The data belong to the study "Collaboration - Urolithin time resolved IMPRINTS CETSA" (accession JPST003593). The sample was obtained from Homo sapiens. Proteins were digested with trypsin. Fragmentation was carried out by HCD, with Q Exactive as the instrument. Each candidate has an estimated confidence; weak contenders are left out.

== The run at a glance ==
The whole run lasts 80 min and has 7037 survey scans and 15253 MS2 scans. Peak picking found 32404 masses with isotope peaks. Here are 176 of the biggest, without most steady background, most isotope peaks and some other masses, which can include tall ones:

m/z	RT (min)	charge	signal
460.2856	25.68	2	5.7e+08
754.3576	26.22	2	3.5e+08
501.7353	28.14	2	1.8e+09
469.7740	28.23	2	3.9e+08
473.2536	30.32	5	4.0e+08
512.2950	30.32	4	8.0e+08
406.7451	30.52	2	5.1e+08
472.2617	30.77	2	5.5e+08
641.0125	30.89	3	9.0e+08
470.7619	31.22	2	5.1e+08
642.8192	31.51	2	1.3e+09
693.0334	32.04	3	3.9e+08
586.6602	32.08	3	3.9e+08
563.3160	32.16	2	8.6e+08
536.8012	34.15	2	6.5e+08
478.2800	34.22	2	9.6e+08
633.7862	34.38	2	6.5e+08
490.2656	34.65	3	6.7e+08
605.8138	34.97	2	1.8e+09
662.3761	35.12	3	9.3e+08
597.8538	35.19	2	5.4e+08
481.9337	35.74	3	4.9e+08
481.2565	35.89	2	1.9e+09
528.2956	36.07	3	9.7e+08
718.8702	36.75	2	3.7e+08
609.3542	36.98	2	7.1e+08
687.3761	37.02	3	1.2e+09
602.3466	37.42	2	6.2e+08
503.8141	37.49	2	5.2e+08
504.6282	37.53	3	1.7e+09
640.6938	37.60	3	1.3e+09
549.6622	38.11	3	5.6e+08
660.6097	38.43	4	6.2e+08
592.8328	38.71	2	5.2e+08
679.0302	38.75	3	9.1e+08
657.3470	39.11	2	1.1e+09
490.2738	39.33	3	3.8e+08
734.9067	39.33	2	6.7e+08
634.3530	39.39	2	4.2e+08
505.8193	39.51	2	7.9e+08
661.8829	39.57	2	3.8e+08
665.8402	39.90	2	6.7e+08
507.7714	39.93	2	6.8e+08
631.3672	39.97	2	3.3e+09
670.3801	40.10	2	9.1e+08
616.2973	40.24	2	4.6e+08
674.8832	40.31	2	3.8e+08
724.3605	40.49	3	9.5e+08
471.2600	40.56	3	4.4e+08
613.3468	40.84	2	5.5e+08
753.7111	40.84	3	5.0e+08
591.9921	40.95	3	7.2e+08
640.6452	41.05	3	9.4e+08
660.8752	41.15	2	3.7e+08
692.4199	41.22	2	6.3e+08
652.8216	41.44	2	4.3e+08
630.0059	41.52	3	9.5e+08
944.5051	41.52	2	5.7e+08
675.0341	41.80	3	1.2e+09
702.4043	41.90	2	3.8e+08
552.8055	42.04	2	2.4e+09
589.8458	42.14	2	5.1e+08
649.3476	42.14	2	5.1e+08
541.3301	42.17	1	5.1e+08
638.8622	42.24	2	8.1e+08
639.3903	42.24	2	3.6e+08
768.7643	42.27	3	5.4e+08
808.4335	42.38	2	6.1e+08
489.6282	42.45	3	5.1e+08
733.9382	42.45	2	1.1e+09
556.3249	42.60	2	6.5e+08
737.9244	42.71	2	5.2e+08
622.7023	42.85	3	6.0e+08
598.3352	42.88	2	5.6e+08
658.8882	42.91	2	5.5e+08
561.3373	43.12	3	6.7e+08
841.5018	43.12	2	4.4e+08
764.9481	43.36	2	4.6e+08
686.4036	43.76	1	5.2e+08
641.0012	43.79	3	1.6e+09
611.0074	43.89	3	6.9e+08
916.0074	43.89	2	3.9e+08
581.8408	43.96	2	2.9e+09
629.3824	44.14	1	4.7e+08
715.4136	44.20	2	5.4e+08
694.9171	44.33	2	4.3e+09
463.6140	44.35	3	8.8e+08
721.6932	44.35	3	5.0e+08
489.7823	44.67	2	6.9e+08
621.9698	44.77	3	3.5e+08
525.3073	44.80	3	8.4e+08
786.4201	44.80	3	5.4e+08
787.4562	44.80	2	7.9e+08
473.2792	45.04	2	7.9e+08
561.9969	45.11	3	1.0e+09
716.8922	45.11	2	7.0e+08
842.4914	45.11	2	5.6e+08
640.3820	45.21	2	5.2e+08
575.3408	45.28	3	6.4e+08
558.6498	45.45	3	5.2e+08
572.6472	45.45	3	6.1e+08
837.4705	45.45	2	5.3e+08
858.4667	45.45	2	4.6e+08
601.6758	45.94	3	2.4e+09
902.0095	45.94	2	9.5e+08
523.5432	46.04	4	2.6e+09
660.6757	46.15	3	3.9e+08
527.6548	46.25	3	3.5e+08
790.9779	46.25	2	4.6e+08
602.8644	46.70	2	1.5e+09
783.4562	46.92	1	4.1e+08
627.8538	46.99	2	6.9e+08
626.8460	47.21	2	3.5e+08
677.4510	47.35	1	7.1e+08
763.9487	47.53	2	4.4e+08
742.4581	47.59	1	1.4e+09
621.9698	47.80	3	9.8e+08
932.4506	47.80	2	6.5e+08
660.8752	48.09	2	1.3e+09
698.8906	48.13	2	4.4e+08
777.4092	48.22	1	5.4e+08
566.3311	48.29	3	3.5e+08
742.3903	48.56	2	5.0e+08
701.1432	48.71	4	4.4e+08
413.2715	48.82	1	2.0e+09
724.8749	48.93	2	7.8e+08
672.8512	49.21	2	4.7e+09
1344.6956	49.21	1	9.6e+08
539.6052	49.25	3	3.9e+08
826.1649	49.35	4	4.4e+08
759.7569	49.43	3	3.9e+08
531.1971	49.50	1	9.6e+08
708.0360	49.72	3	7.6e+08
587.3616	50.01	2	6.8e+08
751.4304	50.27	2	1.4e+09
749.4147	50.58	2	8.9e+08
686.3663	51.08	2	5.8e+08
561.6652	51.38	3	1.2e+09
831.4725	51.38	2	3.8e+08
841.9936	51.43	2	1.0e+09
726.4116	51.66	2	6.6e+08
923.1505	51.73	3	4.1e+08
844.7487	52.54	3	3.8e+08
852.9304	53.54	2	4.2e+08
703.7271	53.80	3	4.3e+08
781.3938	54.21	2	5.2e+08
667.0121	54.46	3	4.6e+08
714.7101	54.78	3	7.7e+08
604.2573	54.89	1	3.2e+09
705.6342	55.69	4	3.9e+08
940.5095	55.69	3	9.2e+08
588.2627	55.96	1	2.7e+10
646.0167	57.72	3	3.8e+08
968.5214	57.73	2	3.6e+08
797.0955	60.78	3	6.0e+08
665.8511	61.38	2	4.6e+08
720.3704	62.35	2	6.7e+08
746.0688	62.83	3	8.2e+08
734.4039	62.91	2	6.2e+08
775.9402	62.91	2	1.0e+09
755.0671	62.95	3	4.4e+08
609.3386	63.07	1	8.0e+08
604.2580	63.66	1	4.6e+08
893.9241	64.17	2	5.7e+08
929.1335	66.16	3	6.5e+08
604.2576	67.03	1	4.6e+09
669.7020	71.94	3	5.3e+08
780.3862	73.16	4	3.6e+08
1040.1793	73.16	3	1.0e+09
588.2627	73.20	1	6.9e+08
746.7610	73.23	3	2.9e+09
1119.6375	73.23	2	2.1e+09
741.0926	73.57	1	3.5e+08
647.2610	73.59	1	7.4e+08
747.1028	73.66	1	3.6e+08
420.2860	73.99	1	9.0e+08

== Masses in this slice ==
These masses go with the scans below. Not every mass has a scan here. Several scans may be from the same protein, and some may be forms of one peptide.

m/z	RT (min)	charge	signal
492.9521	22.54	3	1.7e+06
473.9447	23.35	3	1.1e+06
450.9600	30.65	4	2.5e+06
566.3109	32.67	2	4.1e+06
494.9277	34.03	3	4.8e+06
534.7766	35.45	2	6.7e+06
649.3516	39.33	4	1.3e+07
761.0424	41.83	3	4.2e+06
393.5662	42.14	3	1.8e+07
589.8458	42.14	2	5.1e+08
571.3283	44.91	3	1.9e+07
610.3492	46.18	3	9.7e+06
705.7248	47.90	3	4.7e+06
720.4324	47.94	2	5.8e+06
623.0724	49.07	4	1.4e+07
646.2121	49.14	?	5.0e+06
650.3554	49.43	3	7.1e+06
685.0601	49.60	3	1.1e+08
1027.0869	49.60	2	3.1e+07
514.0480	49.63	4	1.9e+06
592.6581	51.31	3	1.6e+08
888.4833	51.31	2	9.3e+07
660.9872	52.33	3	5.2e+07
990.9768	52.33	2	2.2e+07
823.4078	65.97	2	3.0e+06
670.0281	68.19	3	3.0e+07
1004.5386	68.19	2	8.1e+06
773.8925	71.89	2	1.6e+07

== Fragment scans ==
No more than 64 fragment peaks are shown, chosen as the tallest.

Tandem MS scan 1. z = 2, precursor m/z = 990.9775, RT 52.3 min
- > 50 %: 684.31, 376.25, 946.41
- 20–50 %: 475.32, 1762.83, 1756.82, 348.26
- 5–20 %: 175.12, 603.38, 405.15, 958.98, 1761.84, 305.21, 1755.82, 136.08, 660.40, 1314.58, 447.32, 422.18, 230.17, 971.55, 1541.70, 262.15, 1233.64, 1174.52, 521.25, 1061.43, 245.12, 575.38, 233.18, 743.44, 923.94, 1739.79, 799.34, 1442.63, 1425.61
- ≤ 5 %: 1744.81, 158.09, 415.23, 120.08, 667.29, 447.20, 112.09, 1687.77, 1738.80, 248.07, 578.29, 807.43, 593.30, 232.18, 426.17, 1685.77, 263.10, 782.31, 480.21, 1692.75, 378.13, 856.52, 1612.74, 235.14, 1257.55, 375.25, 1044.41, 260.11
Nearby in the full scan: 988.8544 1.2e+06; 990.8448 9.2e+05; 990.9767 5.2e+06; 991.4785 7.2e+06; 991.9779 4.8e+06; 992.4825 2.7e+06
Candidate sequences:
1. [+304.2071]-AVQGM[+15.9949]LDFDYVC[+57.0215]SR	99%
Interpreted peaks:
  112.09 imm(R-17)
  120.08 imm(F)
  136.08 imm(Y)
  158.09 y1-17
  175.12 y1
  245.12 y2-17
  248.07 C[+57.0215]S internal
  260.11 VC[+57.0215] internal
  262.15 y2
  263.10 DF internal
  305.21 whole tag
  348.26 a1
  376.25 b1
  378.13 DFD internal
  405.15 y3-17
  422.18 y3
  426.17 FDY internal
  447.32 a2
  475.32 b2
  521.25 y4
  575.38 a3
  603.38 b3
  660.40 b4
  667.29 y5-17
  684.31 y5
  743.44 b5-64
  782.31 y6-17
  799.34 y6
  807.43 b5
  856.52 b6-64
  946.41 y7
  958.98 parent-64^2
  971.55 b7-64
  1044.41 y8-17
  1061.43 y8
  1174.52 y9
  1233.64 b9-64
  1257.55 y10-64
  1314.58 y11-64
  1442.63 y12-64
  1541.70 y13-64

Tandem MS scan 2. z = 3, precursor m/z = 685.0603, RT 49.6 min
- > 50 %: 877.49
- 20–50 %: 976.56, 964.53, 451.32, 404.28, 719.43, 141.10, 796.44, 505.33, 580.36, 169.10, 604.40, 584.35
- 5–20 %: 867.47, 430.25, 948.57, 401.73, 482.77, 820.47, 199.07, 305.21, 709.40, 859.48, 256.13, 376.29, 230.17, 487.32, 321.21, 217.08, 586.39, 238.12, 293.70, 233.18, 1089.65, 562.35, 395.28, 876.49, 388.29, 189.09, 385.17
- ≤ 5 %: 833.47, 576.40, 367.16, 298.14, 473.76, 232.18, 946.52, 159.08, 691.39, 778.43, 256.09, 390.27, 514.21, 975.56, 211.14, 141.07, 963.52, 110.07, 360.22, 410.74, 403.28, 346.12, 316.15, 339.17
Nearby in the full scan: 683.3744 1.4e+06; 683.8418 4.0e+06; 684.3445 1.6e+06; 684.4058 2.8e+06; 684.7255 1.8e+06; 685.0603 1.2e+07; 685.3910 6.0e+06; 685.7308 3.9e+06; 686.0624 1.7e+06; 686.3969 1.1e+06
Candidate sequences:
1. [+304.2071]-VTVDTGVIPASEEK[+304.2071]	99%
Interpreted peaks:
  141.07 TG-18 internal
  141.10 PA-28 internal
  159.08 TG internal
  169.10 PA internal
  189.09 DT-28 internal
  199.07 DT-18 internal
  211.14 IP internal
  217.08 DT internal
  238.12 PAS-18 internal
  256.13 PAS internal
  298.14 TVD-18 internal
  305.21 whole tag
  316.15 TVD internal
  346.12 SEE internal
  376.29 a1
  385.17 PASE internal
  404.28 b1
  451.32 y1
  473.76 y6-18^2
  482.77 y6^2
  487.32 b2-18
  505.33 b2
  514.21 PASEE internal
  562.35 y2-18
  576.40 a3
  580.36 y2
  586.39 b3-18
  604.40 b3
  691.39 y3-18
  709.40 y3
  719.43 b4
  778.43 y4-18
  796.44 y4
  820.47 b5
  859.48 b6-18
  867.47 y5
  877.49 b6
  946.52 y6-18
  948.57 a7
  964.53 y6
  976.56 b7
  1089.65 b8

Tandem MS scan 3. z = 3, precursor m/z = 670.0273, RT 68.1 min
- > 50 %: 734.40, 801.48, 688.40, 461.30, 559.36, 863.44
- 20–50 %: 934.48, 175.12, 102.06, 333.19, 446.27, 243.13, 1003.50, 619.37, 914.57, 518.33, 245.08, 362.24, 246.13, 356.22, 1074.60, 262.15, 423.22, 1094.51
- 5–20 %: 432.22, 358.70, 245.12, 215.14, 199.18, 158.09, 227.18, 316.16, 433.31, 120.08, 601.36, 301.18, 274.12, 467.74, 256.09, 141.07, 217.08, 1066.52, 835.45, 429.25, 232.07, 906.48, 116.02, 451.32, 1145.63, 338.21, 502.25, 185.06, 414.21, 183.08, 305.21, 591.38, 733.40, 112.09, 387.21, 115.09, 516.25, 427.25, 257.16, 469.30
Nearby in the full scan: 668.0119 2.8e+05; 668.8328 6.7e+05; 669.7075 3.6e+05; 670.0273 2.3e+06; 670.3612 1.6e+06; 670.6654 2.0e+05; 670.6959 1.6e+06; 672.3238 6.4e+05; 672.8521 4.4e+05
Candidate sequences:
1. [+304.2071]-GVGTDEAC[+57.0215]LIEILASR	99%
Interpreted peaks:
  102.06 imm(E)
  112.09 imm(R-17)
  158.09 y1-17
  175.12 y1
  199.18 LI-28 internal
  215.14 IE-28 internal
  217.08 TD internal
  227.18 LI internal
  232.07 AC[+57.0215] internal
  243.13 IE internal
  245.08 DE internal
  245.12 y2-17
  246.13 C[+57.0215]L-28 internal
  262.15 y2
  274.12 C[+57.0215]L internal
  305.21 whole tag
  316.16 y3-17
  333.19 y3
  338.21 LIE-18 internal
  356.22 LIE internal
  362.24 b1
  387.21 C[+57.0215]LI internal
  427.25 EILA internal
  429.25 y4-17
  433.31 a2
  446.27 y4
  461.30 b2
  469.30 LIEI internal
  516.25 C[+57.0215]LIE internal
  518.33 b3
  559.36 y5
  591.38 a4
  601.36 b4-18
  619.37 b4
  688.40 y6
  734.40 b5
  801.48 y7
  835.45 a6
  863.44 b6
  906.48 a7
  914.57 y8
  934.48 b7
  1066.52 a8
  1074.60 y9
  1094.51 b8
  1145.63 y10

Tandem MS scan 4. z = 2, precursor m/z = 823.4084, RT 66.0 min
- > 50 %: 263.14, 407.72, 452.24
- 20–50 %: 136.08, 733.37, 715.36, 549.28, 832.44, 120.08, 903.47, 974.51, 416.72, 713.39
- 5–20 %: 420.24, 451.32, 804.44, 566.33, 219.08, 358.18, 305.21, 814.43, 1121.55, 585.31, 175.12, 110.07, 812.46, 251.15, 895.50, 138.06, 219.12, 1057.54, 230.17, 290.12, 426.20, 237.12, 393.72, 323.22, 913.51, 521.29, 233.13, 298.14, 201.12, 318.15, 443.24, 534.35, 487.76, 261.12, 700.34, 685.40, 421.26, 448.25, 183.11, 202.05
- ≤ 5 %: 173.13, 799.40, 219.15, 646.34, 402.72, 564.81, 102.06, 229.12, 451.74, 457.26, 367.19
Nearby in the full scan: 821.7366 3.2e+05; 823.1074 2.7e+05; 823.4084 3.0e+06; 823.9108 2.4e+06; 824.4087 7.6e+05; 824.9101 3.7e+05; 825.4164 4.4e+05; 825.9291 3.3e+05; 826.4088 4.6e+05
Candidate sequences:
1. [+304.2071]-DEPSVAAM[+15.9949]VYPF	99%
Interpreted peaks:
  102.06 imm(E)
  120.08 imm(F)
  136.08 imm(Y)
  219.08 AM[+15.9949] internal
  233.13 YP-28 internal
  261.12 YP internal
  263.14 y2
  290.12 AAM[+15.9949] internal
  305.21 whole tag
  318.15 AM[+15.9949]V internal
  420.24 b1
  426.20 y3
  521.29 a2
  549.28 b2
  646.34 b3
  715.36 b4-18
  733.37 b4
  804.44 a5
  814.43 b5-18
  832.44 b5
  903.47 b6
  974.51 b7
  1057.54 b8-64
  1121.55 b8

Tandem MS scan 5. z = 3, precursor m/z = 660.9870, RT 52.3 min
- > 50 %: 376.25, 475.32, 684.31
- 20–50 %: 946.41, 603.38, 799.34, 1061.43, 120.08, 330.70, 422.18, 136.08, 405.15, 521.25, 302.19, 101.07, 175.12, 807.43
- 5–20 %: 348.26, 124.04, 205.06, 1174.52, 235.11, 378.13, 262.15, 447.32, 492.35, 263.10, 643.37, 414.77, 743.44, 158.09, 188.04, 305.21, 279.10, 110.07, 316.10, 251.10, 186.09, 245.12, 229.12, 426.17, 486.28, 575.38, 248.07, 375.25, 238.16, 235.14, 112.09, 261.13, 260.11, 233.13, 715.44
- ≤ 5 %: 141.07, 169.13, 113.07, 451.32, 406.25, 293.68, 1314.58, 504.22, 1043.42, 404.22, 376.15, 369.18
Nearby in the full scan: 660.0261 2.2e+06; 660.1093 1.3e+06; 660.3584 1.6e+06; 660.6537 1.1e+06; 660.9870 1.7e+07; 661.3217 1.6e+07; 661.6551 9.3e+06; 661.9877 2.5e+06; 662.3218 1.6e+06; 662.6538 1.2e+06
The same neutral mass as scan 1, in a different charge state and at about the same time. Shared peaks include that scan's y2, y3, y4, y5, y6, y7, y8 and y9.
Candidate sequences:
1. [+304.2071]-AVQGM[+15.9949]LDFDYVC[+57.0215]SR	99%
Interpreted peaks:
  101.07 imm(Q)
  112.09 imm(R-17)
  120.08 imm(F)
  136.08 imm(Y)
  158.09 y1-17
  175.12 y1
  186.09 QG internal
  205.06 GM[+15.9949] internal
  229.12 LD internal
  235.11 DF-28 internal
  245.12 y2-17
  248.07 C[+57.0215]S internal
  251.10 DY-28 internal
  260.11 VC[+57.0215] internal
  261.13 y4^2
  262.15 y2
  263.10 DF internal
  279.10 DY internal
  305.21 whole tag
  348.26 a1
  376.15 M[+15.9949]LD internal
  376.25 b1
  378.13 DFD internal
  405.15 y3-17
  422.18 y3
  426.17 FDY internal
  447.32 a2
  475.32 b2
  504.22 y4-17
  521.25 y4
  575.38 a3
  603.38 b3
  643.37 b4-17
  684.31 y5
  743.44 b5-64
  799.34 y6
  807.43 b5
  946.41 y7
  1043.42 y8-18
  1061.43 y8
  1174.52 y9
  1314.58 y11-64

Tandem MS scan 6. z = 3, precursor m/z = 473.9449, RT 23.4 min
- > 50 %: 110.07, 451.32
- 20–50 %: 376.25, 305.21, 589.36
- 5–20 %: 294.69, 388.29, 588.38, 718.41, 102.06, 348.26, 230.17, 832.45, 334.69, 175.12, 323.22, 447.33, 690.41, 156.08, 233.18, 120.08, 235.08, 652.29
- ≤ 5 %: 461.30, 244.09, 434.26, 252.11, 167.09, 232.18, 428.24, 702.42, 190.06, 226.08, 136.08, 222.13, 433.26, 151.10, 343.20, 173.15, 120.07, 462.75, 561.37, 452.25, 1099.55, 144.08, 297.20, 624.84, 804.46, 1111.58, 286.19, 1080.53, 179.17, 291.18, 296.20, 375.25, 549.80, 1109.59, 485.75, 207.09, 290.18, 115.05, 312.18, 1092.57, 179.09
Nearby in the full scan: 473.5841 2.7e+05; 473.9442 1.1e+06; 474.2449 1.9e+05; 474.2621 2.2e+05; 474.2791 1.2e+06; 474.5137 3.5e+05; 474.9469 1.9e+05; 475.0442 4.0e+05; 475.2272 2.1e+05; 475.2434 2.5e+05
Candidate sequences:
1. [+304.2071]-AVNENHK[+304.2071]	98%
Interpreted peaks:
  102.06 imm(E)
  110.07 imm(H)
  226.08 NE-18 internal
  244.09 NE internal
  252.11 NH internal
  294.69 y2^2
  305.21 whole tag
  343.20 y3-17^2
  348.26 a1
  376.25 b1
  447.33 a2
  451.32 y1
  561.37 a3
  588.38 y2
  589.36 b3
  690.41 a4
  702.42 y3
  718.41 b4
  804.46 a5
  832.45 b5

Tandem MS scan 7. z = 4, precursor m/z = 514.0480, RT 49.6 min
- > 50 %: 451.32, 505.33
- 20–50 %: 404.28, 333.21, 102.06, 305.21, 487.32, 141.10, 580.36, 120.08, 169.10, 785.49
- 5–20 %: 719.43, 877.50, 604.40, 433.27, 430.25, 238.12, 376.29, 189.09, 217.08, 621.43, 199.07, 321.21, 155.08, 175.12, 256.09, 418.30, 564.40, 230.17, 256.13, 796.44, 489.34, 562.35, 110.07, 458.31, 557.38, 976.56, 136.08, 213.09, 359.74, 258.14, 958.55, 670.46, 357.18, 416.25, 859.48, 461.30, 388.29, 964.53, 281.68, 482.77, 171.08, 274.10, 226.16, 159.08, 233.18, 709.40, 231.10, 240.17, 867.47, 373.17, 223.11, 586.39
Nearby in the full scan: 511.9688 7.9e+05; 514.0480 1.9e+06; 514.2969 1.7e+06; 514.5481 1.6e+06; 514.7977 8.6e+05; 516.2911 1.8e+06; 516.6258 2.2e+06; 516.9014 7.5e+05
The same neutral mass as scan 2, at another charge and at about the same time. The peaks in common include scan 2's b7, y1, y2, y3, y4, y5, y6 and y6^2.
Candidate sequences:
1. [+304.2071]-VTVDTGVIPASEEK[+304.2071]	99%
Interpreted peaks:
  102.06 imm(E)
  141.10 PA-28 internal
  159.08 TG internal
  169.10 PA internal
  189.09 DT-28 internal
  199.07 DT-18 internal
  217.08 DT internal
  226.16 y1^2
  238.12 PAS-18 internal
  256.09 DTG-18 internal
  256.13 PAS internal
  258.14 TGV internal
  274.10 DTG internal
  281.68 y2-18^2
  305.21 whole tag
  373.17 VDTG internal
  376.29 a1
  404.28 b1
  451.32 y1
  482.77 y6^2
  487.32 b2-18
  505.33 b2
  562.35 y2-18
  580.36 y2
  586.39 b3-18
  604.40 b3
  709.40 y3
  719.43 b4
  796.44 y4
  859.48 b6-18
  867.47 y5
  877.50 b6
  958.55 b7-18
  964.53 y6
  976.56 b7

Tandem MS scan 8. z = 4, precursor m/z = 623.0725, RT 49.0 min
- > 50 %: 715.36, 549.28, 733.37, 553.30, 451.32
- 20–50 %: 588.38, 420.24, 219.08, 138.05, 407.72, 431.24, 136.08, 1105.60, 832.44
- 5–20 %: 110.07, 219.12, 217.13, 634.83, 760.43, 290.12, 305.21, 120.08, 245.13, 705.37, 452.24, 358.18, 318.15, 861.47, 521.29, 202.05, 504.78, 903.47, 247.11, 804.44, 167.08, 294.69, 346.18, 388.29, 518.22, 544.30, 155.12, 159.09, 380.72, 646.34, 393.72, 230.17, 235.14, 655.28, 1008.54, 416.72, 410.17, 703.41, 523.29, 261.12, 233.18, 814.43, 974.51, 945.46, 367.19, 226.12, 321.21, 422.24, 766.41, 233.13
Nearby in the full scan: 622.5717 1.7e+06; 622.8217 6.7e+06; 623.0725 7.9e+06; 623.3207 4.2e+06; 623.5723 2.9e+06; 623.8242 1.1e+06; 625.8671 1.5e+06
Candidate sequences:
1. [+304.2071]-DEPSVAAM[+15.9949]VYPFTGDHK[+304.2071] via the M+1 peak	99%
Interpreted peaks:
  110.07 imm(H)
  120.08 imm(F)
  136.08 imm(Y)
  217.13 PF-28 internal
  219.08 AM[+15.9949] internal
  219.12 M[+15.9949]V-28 internal
  233.13 YP-28 internal
  245.13 PF internal
  247.11 M[+15.9949]V internal
  261.12 YP internal
  290.12 AAM[+15.9949] internal
  294.69 y2^2
  305.21 whole tag
  318.15 AM[+15.9949]V internal
  346.18 PFT internal
  380.72 y4^2
  410.17 M[+15.9949]VY internal
  420.24 b1
  422.24 y5-18^2
  431.24 y5^2
  451.32 y1
  504.78 y6^2
  518.22 PFTGD internal
  521.29 a2
  544.30 y7-18^2
  549.28 b2
  553.30 y7^2
  588.38 y2
  634.83 y8^2
  646.34 b3
  655.28 PFTGDH internal
  703.41 y3
  705.37 a4
  715.36 b4-18
  733.37 b4
  760.43 y4
  804.44 a5
  814.43 b5-18
  832.44 b5
  861.47 y5
  903.47 b6
  974.51 b7
  1008.54 y6
  1105.60 y7

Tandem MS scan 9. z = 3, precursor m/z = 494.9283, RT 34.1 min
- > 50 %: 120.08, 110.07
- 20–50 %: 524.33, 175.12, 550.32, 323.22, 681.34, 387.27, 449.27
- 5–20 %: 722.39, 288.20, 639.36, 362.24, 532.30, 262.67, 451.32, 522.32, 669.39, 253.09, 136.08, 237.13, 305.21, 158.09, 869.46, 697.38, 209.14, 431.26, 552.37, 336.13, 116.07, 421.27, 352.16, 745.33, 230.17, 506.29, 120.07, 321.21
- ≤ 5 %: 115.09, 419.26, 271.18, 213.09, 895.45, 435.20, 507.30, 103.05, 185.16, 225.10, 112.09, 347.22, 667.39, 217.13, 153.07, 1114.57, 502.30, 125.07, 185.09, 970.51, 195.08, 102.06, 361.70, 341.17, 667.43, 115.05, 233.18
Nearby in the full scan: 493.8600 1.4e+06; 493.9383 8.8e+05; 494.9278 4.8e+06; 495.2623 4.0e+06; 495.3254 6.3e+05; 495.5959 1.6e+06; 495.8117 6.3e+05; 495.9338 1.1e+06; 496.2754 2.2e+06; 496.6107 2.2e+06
Candidate sequences:
1. [+304.2071]-GSTFM[+15.9949]DHVLR	99%
Interpreted peaks:
  110.07 imm(H)
  112.09 imm(R-17)
  120.08 imm(F)
  158.09 y1-17
  175.12 y1
  209.14 HV-28 internal
  225.10 DH-28 internal
  237.13 HV internal
  253.09 DH internal
  262.67 y4^2
  271.18 y2-17
  288.20 y2
  305.21 whole tag
  352.16 DHV internal
  362.24 b1
  387.27 y3
  421.27 a2
  431.26 b2-18
  449.27 b2
  507.30 y4-17
  522.32 a3
  524.33 y4
  532.30 b3-18
  550.32 b3
  639.36 y5
  669.39 a4
  697.38 b4
  722.39 y6-64
  869.46 y7-64
  895.45 b6-64
  970.51 y8-64

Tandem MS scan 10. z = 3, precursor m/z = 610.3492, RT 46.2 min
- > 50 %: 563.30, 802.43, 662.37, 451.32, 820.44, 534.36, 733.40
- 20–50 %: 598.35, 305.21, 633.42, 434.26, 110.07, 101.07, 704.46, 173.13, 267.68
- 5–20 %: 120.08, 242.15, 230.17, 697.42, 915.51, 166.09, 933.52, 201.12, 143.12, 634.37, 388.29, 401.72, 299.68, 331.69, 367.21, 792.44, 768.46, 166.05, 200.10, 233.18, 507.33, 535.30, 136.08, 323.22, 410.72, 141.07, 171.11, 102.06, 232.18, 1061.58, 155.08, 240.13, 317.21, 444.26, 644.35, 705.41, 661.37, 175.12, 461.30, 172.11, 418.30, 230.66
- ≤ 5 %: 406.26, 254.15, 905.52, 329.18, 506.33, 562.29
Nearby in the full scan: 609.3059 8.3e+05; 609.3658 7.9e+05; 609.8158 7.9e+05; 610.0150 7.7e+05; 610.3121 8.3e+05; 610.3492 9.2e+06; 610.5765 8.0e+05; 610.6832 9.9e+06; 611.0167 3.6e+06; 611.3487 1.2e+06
Candidate sequences:
1. [+304.2071]-EEVASLQAVM[+15.9949]K[+304.2071]	99%
Interpreted peaks:
  101.07 imm(Q)
  102.06 imm(E)
  143.12 VA-28 internal
  171.11 VA internal
  172.11 QA-28 internal
  173.13 SL-28 internal
  200.10 QA internal
  201.12 SL internal
  242.15 LQ internal
  267.68 y2-64^2
  299.68 y2^2
  305.21 whole tag
  329.18 SLQ internal
  406.26 a1
  434.26 b1
  451.32 y1
  534.36 y2-64
  535.30 a2
  563.30 b2
  598.35 y2
  633.42 y3-64
  634.37 a3
  644.35 b3-18
  662.37 b3
  697.42 y3
  704.46 y4-64
  705.41 a4
  733.40 b4
  768.46 y4
  792.44 a5
  802.43 b5-18
  820.44 b5
  905.52 a6
  915.51 b6-18
  933.52 b6
  1061.58 b7

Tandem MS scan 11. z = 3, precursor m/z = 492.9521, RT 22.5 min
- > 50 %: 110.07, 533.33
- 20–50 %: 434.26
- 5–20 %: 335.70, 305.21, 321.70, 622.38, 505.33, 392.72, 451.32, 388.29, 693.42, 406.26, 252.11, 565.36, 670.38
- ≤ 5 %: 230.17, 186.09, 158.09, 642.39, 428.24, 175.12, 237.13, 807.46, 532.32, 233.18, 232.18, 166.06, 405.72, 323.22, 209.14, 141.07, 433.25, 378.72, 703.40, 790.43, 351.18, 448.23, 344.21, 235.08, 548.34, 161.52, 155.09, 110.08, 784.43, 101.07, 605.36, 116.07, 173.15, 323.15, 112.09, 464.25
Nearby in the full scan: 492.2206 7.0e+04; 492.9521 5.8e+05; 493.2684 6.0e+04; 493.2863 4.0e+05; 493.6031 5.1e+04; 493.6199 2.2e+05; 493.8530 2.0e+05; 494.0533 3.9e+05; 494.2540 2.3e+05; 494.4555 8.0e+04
Candidate sequences:
1. [+304.2071]-EVHNAGNK[+304.2071]	99%
Interpreted peaks:
  110.07 imm(H)
  158.09 NA-28 internal
  186.09 NA internal
  209.14 VH-28 internal
  237.13 VH internal
  252.11 HN internal
  305.21 whole tag
  323.15 HNA internal
  335.70 b3^2
  351.18 VHN internal
  392.72 b4^2
  406.26 a1
  428.24 b5^2
  434.26 b1
  448.23 b6-17^2
  451.32 y1
  464.25 y6-17^2
  505.33 a2
  533.33 b2
  548.34 y2-17
  565.36 y2
  605.36 y3-17
  622.38 y3
  642.39 a3
  670.38 b3
  693.42 y4
  784.43 b4
  790.43 y5-17
  807.46 y5

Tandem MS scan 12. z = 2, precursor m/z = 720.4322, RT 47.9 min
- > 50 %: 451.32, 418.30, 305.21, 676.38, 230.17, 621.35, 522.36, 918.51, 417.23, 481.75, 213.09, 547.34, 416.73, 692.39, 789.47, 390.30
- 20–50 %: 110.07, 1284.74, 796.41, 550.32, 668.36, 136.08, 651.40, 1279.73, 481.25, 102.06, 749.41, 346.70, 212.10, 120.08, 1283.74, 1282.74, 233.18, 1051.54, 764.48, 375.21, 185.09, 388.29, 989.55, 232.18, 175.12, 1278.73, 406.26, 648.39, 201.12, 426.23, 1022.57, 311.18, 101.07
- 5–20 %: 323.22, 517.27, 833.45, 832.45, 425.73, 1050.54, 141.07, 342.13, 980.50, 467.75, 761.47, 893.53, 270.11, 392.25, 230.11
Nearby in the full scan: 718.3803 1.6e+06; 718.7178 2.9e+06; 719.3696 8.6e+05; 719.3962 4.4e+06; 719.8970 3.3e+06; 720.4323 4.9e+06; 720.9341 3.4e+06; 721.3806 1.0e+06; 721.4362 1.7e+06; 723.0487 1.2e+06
Candidate sequences:
1. [+304.2071]-LEELEAK[+304.2071]	65%
2. [+304.2071]-LEEIEAK[+304.2071]	35%
Mass alone cannot separate the I and L versions.
Interpreted peaks for the first candidate:
  102.06 imm(E)
  305.21 whole tag
  390.30 a1
  418.30 b1
  451.32 y1
  522.36 y2
  547.34 b2
  648.39 a3
  651.40 y3
  676.38 b3
  761.47 a4
  764.48 y4
  789.47 b4
  893.53 y5
  918.51 b5
  989.55 b6
  1022.57 y6

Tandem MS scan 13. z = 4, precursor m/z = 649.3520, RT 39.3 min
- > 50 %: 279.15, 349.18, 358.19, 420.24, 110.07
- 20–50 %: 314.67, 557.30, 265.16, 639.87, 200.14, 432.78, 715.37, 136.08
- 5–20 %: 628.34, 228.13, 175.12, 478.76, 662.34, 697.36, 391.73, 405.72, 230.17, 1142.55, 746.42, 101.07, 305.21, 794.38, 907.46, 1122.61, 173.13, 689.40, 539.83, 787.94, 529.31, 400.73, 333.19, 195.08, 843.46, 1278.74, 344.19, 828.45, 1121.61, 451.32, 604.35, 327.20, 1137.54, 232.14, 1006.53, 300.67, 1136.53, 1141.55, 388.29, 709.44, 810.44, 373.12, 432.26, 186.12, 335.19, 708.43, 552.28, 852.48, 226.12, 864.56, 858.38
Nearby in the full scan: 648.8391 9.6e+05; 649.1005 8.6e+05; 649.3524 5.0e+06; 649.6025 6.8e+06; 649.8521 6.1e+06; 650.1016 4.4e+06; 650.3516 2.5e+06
Candidate sequences:
1. [+304.2071]-DHASIQM[+15.9949]NVAEVDK[+304.2071]VTGR	99%
Interpreted peaks:
  101.07 imm(Q)
  110.07 imm(H)
  175.12 y1
  232.14 y2
  279.15 b2^2
  305.21 whole tag
  314.67 b3^2
  327.20 y6^3
  333.19 y3
  349.18 b4-18^2
  358.19 b4^2
  405.72 b5-18^2
  420.24 b1
  432.26 y4
  432.78 y5^2
  478.76 b6^2
  529.31 a2
  539.83 y7^2
  552.28 b7^2
  557.30 b2
  604.35 y8^2
  628.34 b3
  639.87 y9^2
  689.40 y10^2
  697.36 b4-18
  715.37 b4
  746.42 y11^2
  810.44 b5-18
  828.45 b5
  864.56 y5
  1278.74 y9

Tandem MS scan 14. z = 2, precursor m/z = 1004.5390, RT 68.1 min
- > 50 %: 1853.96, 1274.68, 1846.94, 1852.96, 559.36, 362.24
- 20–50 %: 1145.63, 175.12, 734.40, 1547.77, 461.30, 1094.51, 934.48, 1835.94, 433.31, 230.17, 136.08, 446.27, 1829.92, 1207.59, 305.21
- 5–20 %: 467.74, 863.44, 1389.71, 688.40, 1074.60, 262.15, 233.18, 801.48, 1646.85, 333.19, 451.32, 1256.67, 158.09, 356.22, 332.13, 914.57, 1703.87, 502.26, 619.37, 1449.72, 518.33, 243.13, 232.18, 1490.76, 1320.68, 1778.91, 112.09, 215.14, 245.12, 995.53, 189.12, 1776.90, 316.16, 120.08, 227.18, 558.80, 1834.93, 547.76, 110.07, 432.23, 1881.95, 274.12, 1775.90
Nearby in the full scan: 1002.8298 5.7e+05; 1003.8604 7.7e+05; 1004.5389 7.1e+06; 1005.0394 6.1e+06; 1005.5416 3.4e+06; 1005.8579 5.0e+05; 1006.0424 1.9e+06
Same neutral mass as scan 3, at another charge and at about the same time. Recurring here: that scan's y3, y4, y5, y6, y7, y8, y9 and y10.
Candidate sequences:
1. [+304.2071]-GVGTDEAC[+57.0215]LIEILASR	99%
Interpreted peaks:
  112.09 imm(R-17)
  158.09 y1-17
  175.12 y1
  215.14 IE-28 internal
  227.18 LI internal
  243.13 IE internal
  245.12 y2-17
  262.15 y2
  274.12 C[+57.0215]L internal
  305.21 whole tag
  316.16 y3-17
  333.19 y3
  356.22 LIE internal
  362.24 b1
  433.31 a2
  446.27 y4
  461.30 b2
  518.33 b3
  559.36 y5
  619.37 b4
  688.40 y6
  734.40 b5
  801.48 y7
  863.44 b6
  914.57 y8
  934.48 b7
  995.53 parent-18^2
  1074.60 y9
  1094.51 b8
  1145.63 y10
  1207.59 b9
  1256.67 y11-18
  1274.68 y11
  1320.68 b10
  1389.71 y12
  1449.72 b11
  1490.76 y13
  1547.77 y14
  1646.85 y15

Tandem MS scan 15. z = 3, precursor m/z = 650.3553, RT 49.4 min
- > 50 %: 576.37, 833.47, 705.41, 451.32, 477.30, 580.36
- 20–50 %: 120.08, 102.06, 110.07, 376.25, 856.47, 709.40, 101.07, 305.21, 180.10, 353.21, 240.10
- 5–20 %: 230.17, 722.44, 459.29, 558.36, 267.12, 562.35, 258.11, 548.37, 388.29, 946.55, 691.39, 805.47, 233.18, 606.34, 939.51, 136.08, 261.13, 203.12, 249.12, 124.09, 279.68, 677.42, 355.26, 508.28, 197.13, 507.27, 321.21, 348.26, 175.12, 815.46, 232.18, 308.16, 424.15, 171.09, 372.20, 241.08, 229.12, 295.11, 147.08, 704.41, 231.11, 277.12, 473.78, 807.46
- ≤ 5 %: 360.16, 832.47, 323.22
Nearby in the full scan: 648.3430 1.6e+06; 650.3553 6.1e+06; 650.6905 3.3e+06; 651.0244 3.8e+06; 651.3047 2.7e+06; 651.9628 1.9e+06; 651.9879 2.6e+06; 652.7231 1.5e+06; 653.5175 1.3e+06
Candidate sequences:
1. [+304.2071]-ATVEQLM[+15.9949]FEEK[+304.2071]	99%
Interpreted peaks:
  101.07 imm(Q)
  102.06 imm(E)
  120.08 imm(F)
  229.12 VE internal
  240.10 EQ-18 internal
  249.12 FE-28 internal
  258.11 EQ internal
  261.13 LM[+15.9949] internal
  267.12 M[+15.9949]F-28 internal
  277.12 FE internal
  295.11 M[+15.9949]F internal
  305.21 whole tag
  348.26 a1
  376.25 b1
  424.15 M[+15.9949]FE internal
  451.32 y1
  459.29 b2-18
  477.30 b2
  548.37 a3
  558.36 b3-18
  562.35 y2-18
  576.37 b3
  580.36 y2
  677.42 a4
  691.39 y3-18
  705.41 b4
  709.40 y3
  805.47 a5
  815.46 b5-18
  833.47 b5
  856.47 y4
  939.51 y5-64
  946.55 b6

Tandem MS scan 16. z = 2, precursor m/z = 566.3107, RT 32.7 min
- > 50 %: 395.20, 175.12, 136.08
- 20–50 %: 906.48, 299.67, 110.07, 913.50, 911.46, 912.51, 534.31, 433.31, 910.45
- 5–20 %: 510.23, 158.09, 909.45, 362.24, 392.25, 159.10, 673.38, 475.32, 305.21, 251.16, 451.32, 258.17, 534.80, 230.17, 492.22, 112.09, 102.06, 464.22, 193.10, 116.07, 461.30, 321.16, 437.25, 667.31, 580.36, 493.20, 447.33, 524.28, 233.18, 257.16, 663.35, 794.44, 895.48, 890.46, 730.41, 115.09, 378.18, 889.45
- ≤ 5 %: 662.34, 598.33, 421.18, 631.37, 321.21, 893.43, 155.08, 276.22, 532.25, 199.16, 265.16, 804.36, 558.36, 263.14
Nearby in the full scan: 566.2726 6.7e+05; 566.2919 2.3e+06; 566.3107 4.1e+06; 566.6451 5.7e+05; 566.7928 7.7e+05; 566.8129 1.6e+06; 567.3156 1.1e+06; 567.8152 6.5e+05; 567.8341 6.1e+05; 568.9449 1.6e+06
Candidate sequences:
1. [+304.2071]-GVM[+15.9949]SYVR	98%
Interpreted peaks:
  112.09 imm(R-17)
  136.08 imm(Y)
  158.09 y1-17
  175.12 y1
  257.16 y2-17
  305.21 whole tag
  362.24 b1
  433.31 a2
  437.25 y3
  461.30 b2
  524.28 y4
  534.31 parent-64^2
  631.37 b4-64
  794.44 b5-64

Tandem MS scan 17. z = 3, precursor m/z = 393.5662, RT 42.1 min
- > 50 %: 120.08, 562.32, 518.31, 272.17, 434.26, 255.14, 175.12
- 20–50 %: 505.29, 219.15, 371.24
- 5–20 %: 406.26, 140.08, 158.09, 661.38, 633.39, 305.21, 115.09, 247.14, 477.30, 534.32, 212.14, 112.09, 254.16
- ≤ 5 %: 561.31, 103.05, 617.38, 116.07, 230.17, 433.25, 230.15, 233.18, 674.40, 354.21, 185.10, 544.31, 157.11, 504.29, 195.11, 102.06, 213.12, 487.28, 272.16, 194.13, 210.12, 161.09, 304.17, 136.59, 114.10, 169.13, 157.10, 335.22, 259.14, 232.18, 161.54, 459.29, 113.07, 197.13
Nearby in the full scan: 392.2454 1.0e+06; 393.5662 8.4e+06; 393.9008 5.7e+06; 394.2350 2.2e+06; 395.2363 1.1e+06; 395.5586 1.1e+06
Candidate sequences:
1. [+304.2071]-EAGVFVPR	99%
Interpreted peaks:
  102.06 imm(E)
  112.09 imm(R-17)
  120.08 imm(F)
  136.59 y2^2
  157.10 GV internal
  157.11 y1-18
  158.09 y1-17
  169.13 VP-28 internal
  175.12 y1
  197.13 VP internal
  219.15 VF-28 internal
  247.14 VF internal
  254.16 y2-18
  255.14 y2-17
  272.17 y2
  304.17 GVF internal
  305.21 whole tag
  354.21 y3-17
  371.24 y3
  406.26 a1
  434.26 b1
  477.30 a2
  487.28 b2-18
  505.29 b2
  518.31 y4
  534.32 a3
  544.31 b3-18
  562.32 b3
  617.38 y5
  633.39 a4
  661.38 b4
  674.40 y6

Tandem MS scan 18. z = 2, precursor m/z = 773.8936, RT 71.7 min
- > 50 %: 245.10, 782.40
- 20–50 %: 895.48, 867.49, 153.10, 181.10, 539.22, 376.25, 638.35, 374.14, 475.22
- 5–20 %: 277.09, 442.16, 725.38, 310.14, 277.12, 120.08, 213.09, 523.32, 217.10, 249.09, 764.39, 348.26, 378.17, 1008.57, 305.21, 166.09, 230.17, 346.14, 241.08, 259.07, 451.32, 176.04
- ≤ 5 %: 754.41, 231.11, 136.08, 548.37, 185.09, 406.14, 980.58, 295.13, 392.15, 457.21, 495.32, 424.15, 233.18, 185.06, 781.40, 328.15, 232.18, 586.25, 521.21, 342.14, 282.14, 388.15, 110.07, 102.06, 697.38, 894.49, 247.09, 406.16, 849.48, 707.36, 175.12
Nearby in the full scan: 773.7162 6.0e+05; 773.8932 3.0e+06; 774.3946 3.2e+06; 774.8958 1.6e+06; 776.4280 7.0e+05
Candidate sequences:
1. [+304.2071]-AFDSGIIPM[+15.9949]EF	99%
Interpreted peaks:
  102.06 imm(E)
  120.08 imm(F)
  166.09 y1
  217.10 PM[+15.9949]-28 internal
  245.10 PM[+15.9949] internal
  249.09 M[+15.9949]E-28 internal
  259.07 M[+15.9949]E-18 internal
  277.09 M[+15.9949]E internal
  277.12 y2-18
  295.13 y2
  305.21 whole tag
  348.26 a1
  374.14 PM[+15.9949]E internal
  376.25 b1
  378.17 y3-64
  424.15 y3-18
  442.16 y3
  475.22 y4-64
  495.32 a2
  521.21 y4-18
  523.32 b2
  539.22 y4
  638.35 b3
  697.38 a4
  707.36 b4-18
  725.38 b4
  754.41 a5
  764.39 b5-18
  782.40 b5
  867.49 a6
  895.48 b6
  980.58 a7
  1008.57 b7

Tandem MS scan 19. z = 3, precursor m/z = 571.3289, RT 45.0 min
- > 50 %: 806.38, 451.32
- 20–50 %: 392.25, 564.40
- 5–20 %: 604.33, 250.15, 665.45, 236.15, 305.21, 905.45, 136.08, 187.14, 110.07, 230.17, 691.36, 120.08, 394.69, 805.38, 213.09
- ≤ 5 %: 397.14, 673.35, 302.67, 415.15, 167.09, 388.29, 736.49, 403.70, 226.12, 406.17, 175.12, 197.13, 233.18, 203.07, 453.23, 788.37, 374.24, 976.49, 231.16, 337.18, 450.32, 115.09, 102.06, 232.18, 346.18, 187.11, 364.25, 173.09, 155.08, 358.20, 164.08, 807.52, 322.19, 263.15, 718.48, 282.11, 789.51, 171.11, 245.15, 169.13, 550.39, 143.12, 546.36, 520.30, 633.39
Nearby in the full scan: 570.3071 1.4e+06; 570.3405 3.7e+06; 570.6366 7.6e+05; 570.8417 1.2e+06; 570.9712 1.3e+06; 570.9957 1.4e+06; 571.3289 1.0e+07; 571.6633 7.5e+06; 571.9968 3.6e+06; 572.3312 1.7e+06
Candidate sequences:
1. [+304.2071]-SPDSDVAATLK[+304.2071]	99%
Interpreted peaks:
  143.12 VA-28 internal
  155.08 AT-18 internal
  171.11 VA internal
  173.09 AT internal
  203.07 DS internal
  213.09 PD internal
  305.21 whole tag
  364.25 a1
  392.25 b1
  415.15 PDSD internal
  451.32 y1
  564.40 y2
  604.33 b3
  665.45 y3
  673.35 b4-18
  691.36 b4
  718.48 y4-18
  736.49 y4
  788.37 b5-18
  789.51 y5-18
  806.38 b5
  807.52 y5
  905.45 b6
  976.49 b7

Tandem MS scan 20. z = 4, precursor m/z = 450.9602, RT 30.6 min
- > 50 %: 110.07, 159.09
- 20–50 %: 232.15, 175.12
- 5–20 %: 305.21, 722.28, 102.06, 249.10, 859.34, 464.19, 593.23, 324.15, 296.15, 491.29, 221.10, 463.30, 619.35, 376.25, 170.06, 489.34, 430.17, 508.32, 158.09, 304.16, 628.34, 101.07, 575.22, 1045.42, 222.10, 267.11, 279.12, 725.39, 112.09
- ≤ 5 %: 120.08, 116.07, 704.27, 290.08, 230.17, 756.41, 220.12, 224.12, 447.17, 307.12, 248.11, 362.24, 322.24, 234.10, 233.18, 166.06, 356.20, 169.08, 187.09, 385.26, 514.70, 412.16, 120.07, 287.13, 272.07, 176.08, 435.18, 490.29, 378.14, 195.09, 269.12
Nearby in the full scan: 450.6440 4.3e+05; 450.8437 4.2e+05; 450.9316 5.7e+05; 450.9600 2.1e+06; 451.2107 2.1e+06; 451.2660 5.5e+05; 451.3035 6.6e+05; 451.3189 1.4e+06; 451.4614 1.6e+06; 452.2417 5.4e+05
Candidate sequences:
1. [+304.2071]-WQHWHEEC[+57.0215]ER	99%
Interpreted peaks:
  101.07 imm(Q)
  102.06 imm(E)
  110.07 imm(H)
  112.09 imm(R-17)
  158.09 y1-17
  159.09 imm(W)
  175.12 y1
  249.10 HE-18 internal
  267.11 HE internal
  272.07 EC[+57.0215]-18 internal
  287.13 y2-17
  290.08 EC[+57.0215] internal
  296.15 HW-28 internal
  304.16 y2
  305.21 whole tag
  324.15 HW internal
  430.17 y6^2
  447.17 y3-17
  463.30 a1
  464.19 y3
  491.29 b1
  514.70 y7-17^2
  575.22 y4-18
  593.23 y4
  619.35 b2
  704.27 y5-18
  722.28 y5
  756.41 b3
  859.34 y6
  1045.42 y7

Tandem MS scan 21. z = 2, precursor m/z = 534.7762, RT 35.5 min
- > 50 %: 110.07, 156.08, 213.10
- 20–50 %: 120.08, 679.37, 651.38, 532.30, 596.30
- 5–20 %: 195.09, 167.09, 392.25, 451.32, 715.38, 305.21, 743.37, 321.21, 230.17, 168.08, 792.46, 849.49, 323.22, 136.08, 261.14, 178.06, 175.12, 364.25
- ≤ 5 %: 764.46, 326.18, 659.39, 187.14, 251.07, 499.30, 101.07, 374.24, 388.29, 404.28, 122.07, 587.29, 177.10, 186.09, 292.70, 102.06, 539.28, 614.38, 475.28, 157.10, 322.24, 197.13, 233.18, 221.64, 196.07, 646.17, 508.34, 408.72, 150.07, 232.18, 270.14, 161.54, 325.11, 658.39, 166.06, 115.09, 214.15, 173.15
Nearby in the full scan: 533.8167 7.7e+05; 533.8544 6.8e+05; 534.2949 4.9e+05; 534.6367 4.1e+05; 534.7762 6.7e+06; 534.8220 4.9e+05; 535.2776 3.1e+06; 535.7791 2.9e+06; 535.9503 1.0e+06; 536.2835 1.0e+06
Candidate sequences:
1. [+304.2071]-SM[+15.9949]GFIGH	99%
Interpreted peaks:
  110.07 imm(H)
  120.08 imm(F)
  156.08 y1
  195.09 y2-18
  213.10 y2
  305.21 whole tag
  326.18 y3
  364.25 a1
  392.25 b1
  475.28 b2-64
  532.30 b3-64
  539.28 b2
  596.30 b3
  679.37 b4-64
  715.38 a4
  743.37 b4
  792.46 b5-64

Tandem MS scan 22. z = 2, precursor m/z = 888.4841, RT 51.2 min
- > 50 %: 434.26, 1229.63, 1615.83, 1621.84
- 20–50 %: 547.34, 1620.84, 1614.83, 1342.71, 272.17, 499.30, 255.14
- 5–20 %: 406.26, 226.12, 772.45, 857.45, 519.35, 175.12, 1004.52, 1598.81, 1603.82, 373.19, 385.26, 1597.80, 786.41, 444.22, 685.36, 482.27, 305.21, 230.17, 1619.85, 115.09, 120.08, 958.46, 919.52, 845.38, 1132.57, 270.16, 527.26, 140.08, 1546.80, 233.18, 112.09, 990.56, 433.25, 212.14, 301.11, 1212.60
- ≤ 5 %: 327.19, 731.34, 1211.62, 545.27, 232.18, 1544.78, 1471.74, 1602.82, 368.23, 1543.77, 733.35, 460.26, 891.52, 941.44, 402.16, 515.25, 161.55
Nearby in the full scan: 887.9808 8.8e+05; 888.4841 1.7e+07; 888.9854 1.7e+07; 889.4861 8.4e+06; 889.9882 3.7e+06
Candidate sequences:
1. [+304.2071]-ELPQFATGENLPR	99%
Interpreted peaks:
  112.09 imm(R-17)
  120.08 imm(F)
  175.12 y1
  226.12 PQ internal
  255.14 y2-17
  272.17 y2
  301.11 GEN internal
  305.21 whole tag
  368.23 y3-17
  373.19 PQF internal
  385.26 y3
  402.16 TGEN internal
  406.26 a1
  434.26 b1
  444.22 PQFA internal
  482.27 y4-17
  499.30 y4
  519.35 a2
  545.27 PQFAT internal
  547.34 b2
  685.36 y6
  772.45 b4
  786.41 y7
  857.45 y8
  891.52 a5
  919.52 b5
  990.56 b6
  1004.52 y9
  1132.57 y10
  1211.62 y11-18
  1212.60 y11-17
  1229.63 y11
  1342.71 y12

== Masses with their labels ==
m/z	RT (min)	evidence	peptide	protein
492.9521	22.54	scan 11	[+304.2071]-EVHNAGNK[+304.2071]	RABEP1
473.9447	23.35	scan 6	[+304.2071]-AVNENHK[+304.2071]	PTPA (or a close relative)
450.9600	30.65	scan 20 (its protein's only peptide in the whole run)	[+304.2071]-WQHWHEEC[+57.0215]ER	NUP85 (rests on one peptide)
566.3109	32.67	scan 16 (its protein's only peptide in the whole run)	[+304.2071]-GVM[+15.9949]SYVR	IRF3 (rests on one peptide)
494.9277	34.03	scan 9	[+304.2071]-GSTFM[+15.9949]DHVLR	ACLY
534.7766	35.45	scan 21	[+304.2071]-SM[+15.9949]GFIGH	ACLY
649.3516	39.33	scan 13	[+304.2071]-DHASIQM[+15.9949]NVAEVDK[+304.2071]VTGR	RPS21
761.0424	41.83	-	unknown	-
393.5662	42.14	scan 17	[+304.2071]-EAGVFVPR	ACLY
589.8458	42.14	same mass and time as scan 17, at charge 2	[+304.2071]-EAGVFVPR	ACLY
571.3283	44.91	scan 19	[+304.2071]-SPDSDVAATLK[+304.2071]	EIF5B
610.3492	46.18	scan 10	[+304.2071]-EEVASLQAVM[+15.9949]K[+304.2071]	RABEP1
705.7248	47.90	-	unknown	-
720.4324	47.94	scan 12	[+304.2071]-LEELEAK[+304.2071] (I or L uncertain)	EIF5B (or a close relative)
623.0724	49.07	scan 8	[+304.2071]-DEPSVAAM[+15.9949]VYPFTGDHK[+304.2071] via the M+1 peak	ACLY
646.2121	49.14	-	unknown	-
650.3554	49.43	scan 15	[+304.2071]-ATVEQLM[+15.9949]FEEK[+304.2071]	RABEP1
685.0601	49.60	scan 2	[+304.2071]-VTVDTGVIPASEEK[+304.2071]	EIF5B
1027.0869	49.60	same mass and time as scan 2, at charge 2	[+304.2071]-VTVDTGVIPASEEK[+304.2071]	EIF5B
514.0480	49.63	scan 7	[+304.2071]-VTVDTGVIPASEEK[+304.2071]	EIF5B
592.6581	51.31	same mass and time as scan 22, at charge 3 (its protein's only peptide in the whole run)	[+304.2071]-ELPQFATGENLPR	API5 (rests on one peptide)
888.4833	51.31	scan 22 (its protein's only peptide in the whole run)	[+304.2071]-ELPQFATGENLPR	API5 (rests on one peptide)
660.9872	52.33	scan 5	[+304.2071]-AVQGM[+15.9949]LDFDYVC[+57.0215]SR	ACLY
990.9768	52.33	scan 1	[+304.2071]-AVQGM[+15.9949]LDFDYVC[+57.0215]SR	ACLY
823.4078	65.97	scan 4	[+304.2071]-DEPSVAAM[+15.9949]VYPF	ACLY
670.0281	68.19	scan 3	[+304.2071]-GVGTDEAC[+57.0215]LIEILASR	ANXA11
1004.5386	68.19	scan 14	[+304.2071]-GVGTDEAC[+57.0215]LIEILASR	ANXA11
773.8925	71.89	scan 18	[+304.2071]-AFDSGIIPM[+15.9949]EF	ACLY

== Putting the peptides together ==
- Scans 1, 4, 5, 8, 9, 17, 18 and 21: 7 peptides of ATP-citrate synthase (ACLY, P53396). These scans cover residues 508-538, 694-703, 781-788, 949-959 and 1066-1072 of its 1101 residues.
- Scans 2, 7, 12 and 19: 3 peptides of Eukaryotic translation initiation factor 5B (EIF5B, O60841). These scans cover residues 285-298, 369-375 and 767-777 of its 1220 residues. 1 of the peptides could also come from a close relative.
- Scans 10, 11 and 15: 3 peptides of Rab GTPase-binding effector protein 1 (RABEP1, Q15276). These scans cover residues 112-122, 521-528 and 791-801 of its 862 residues.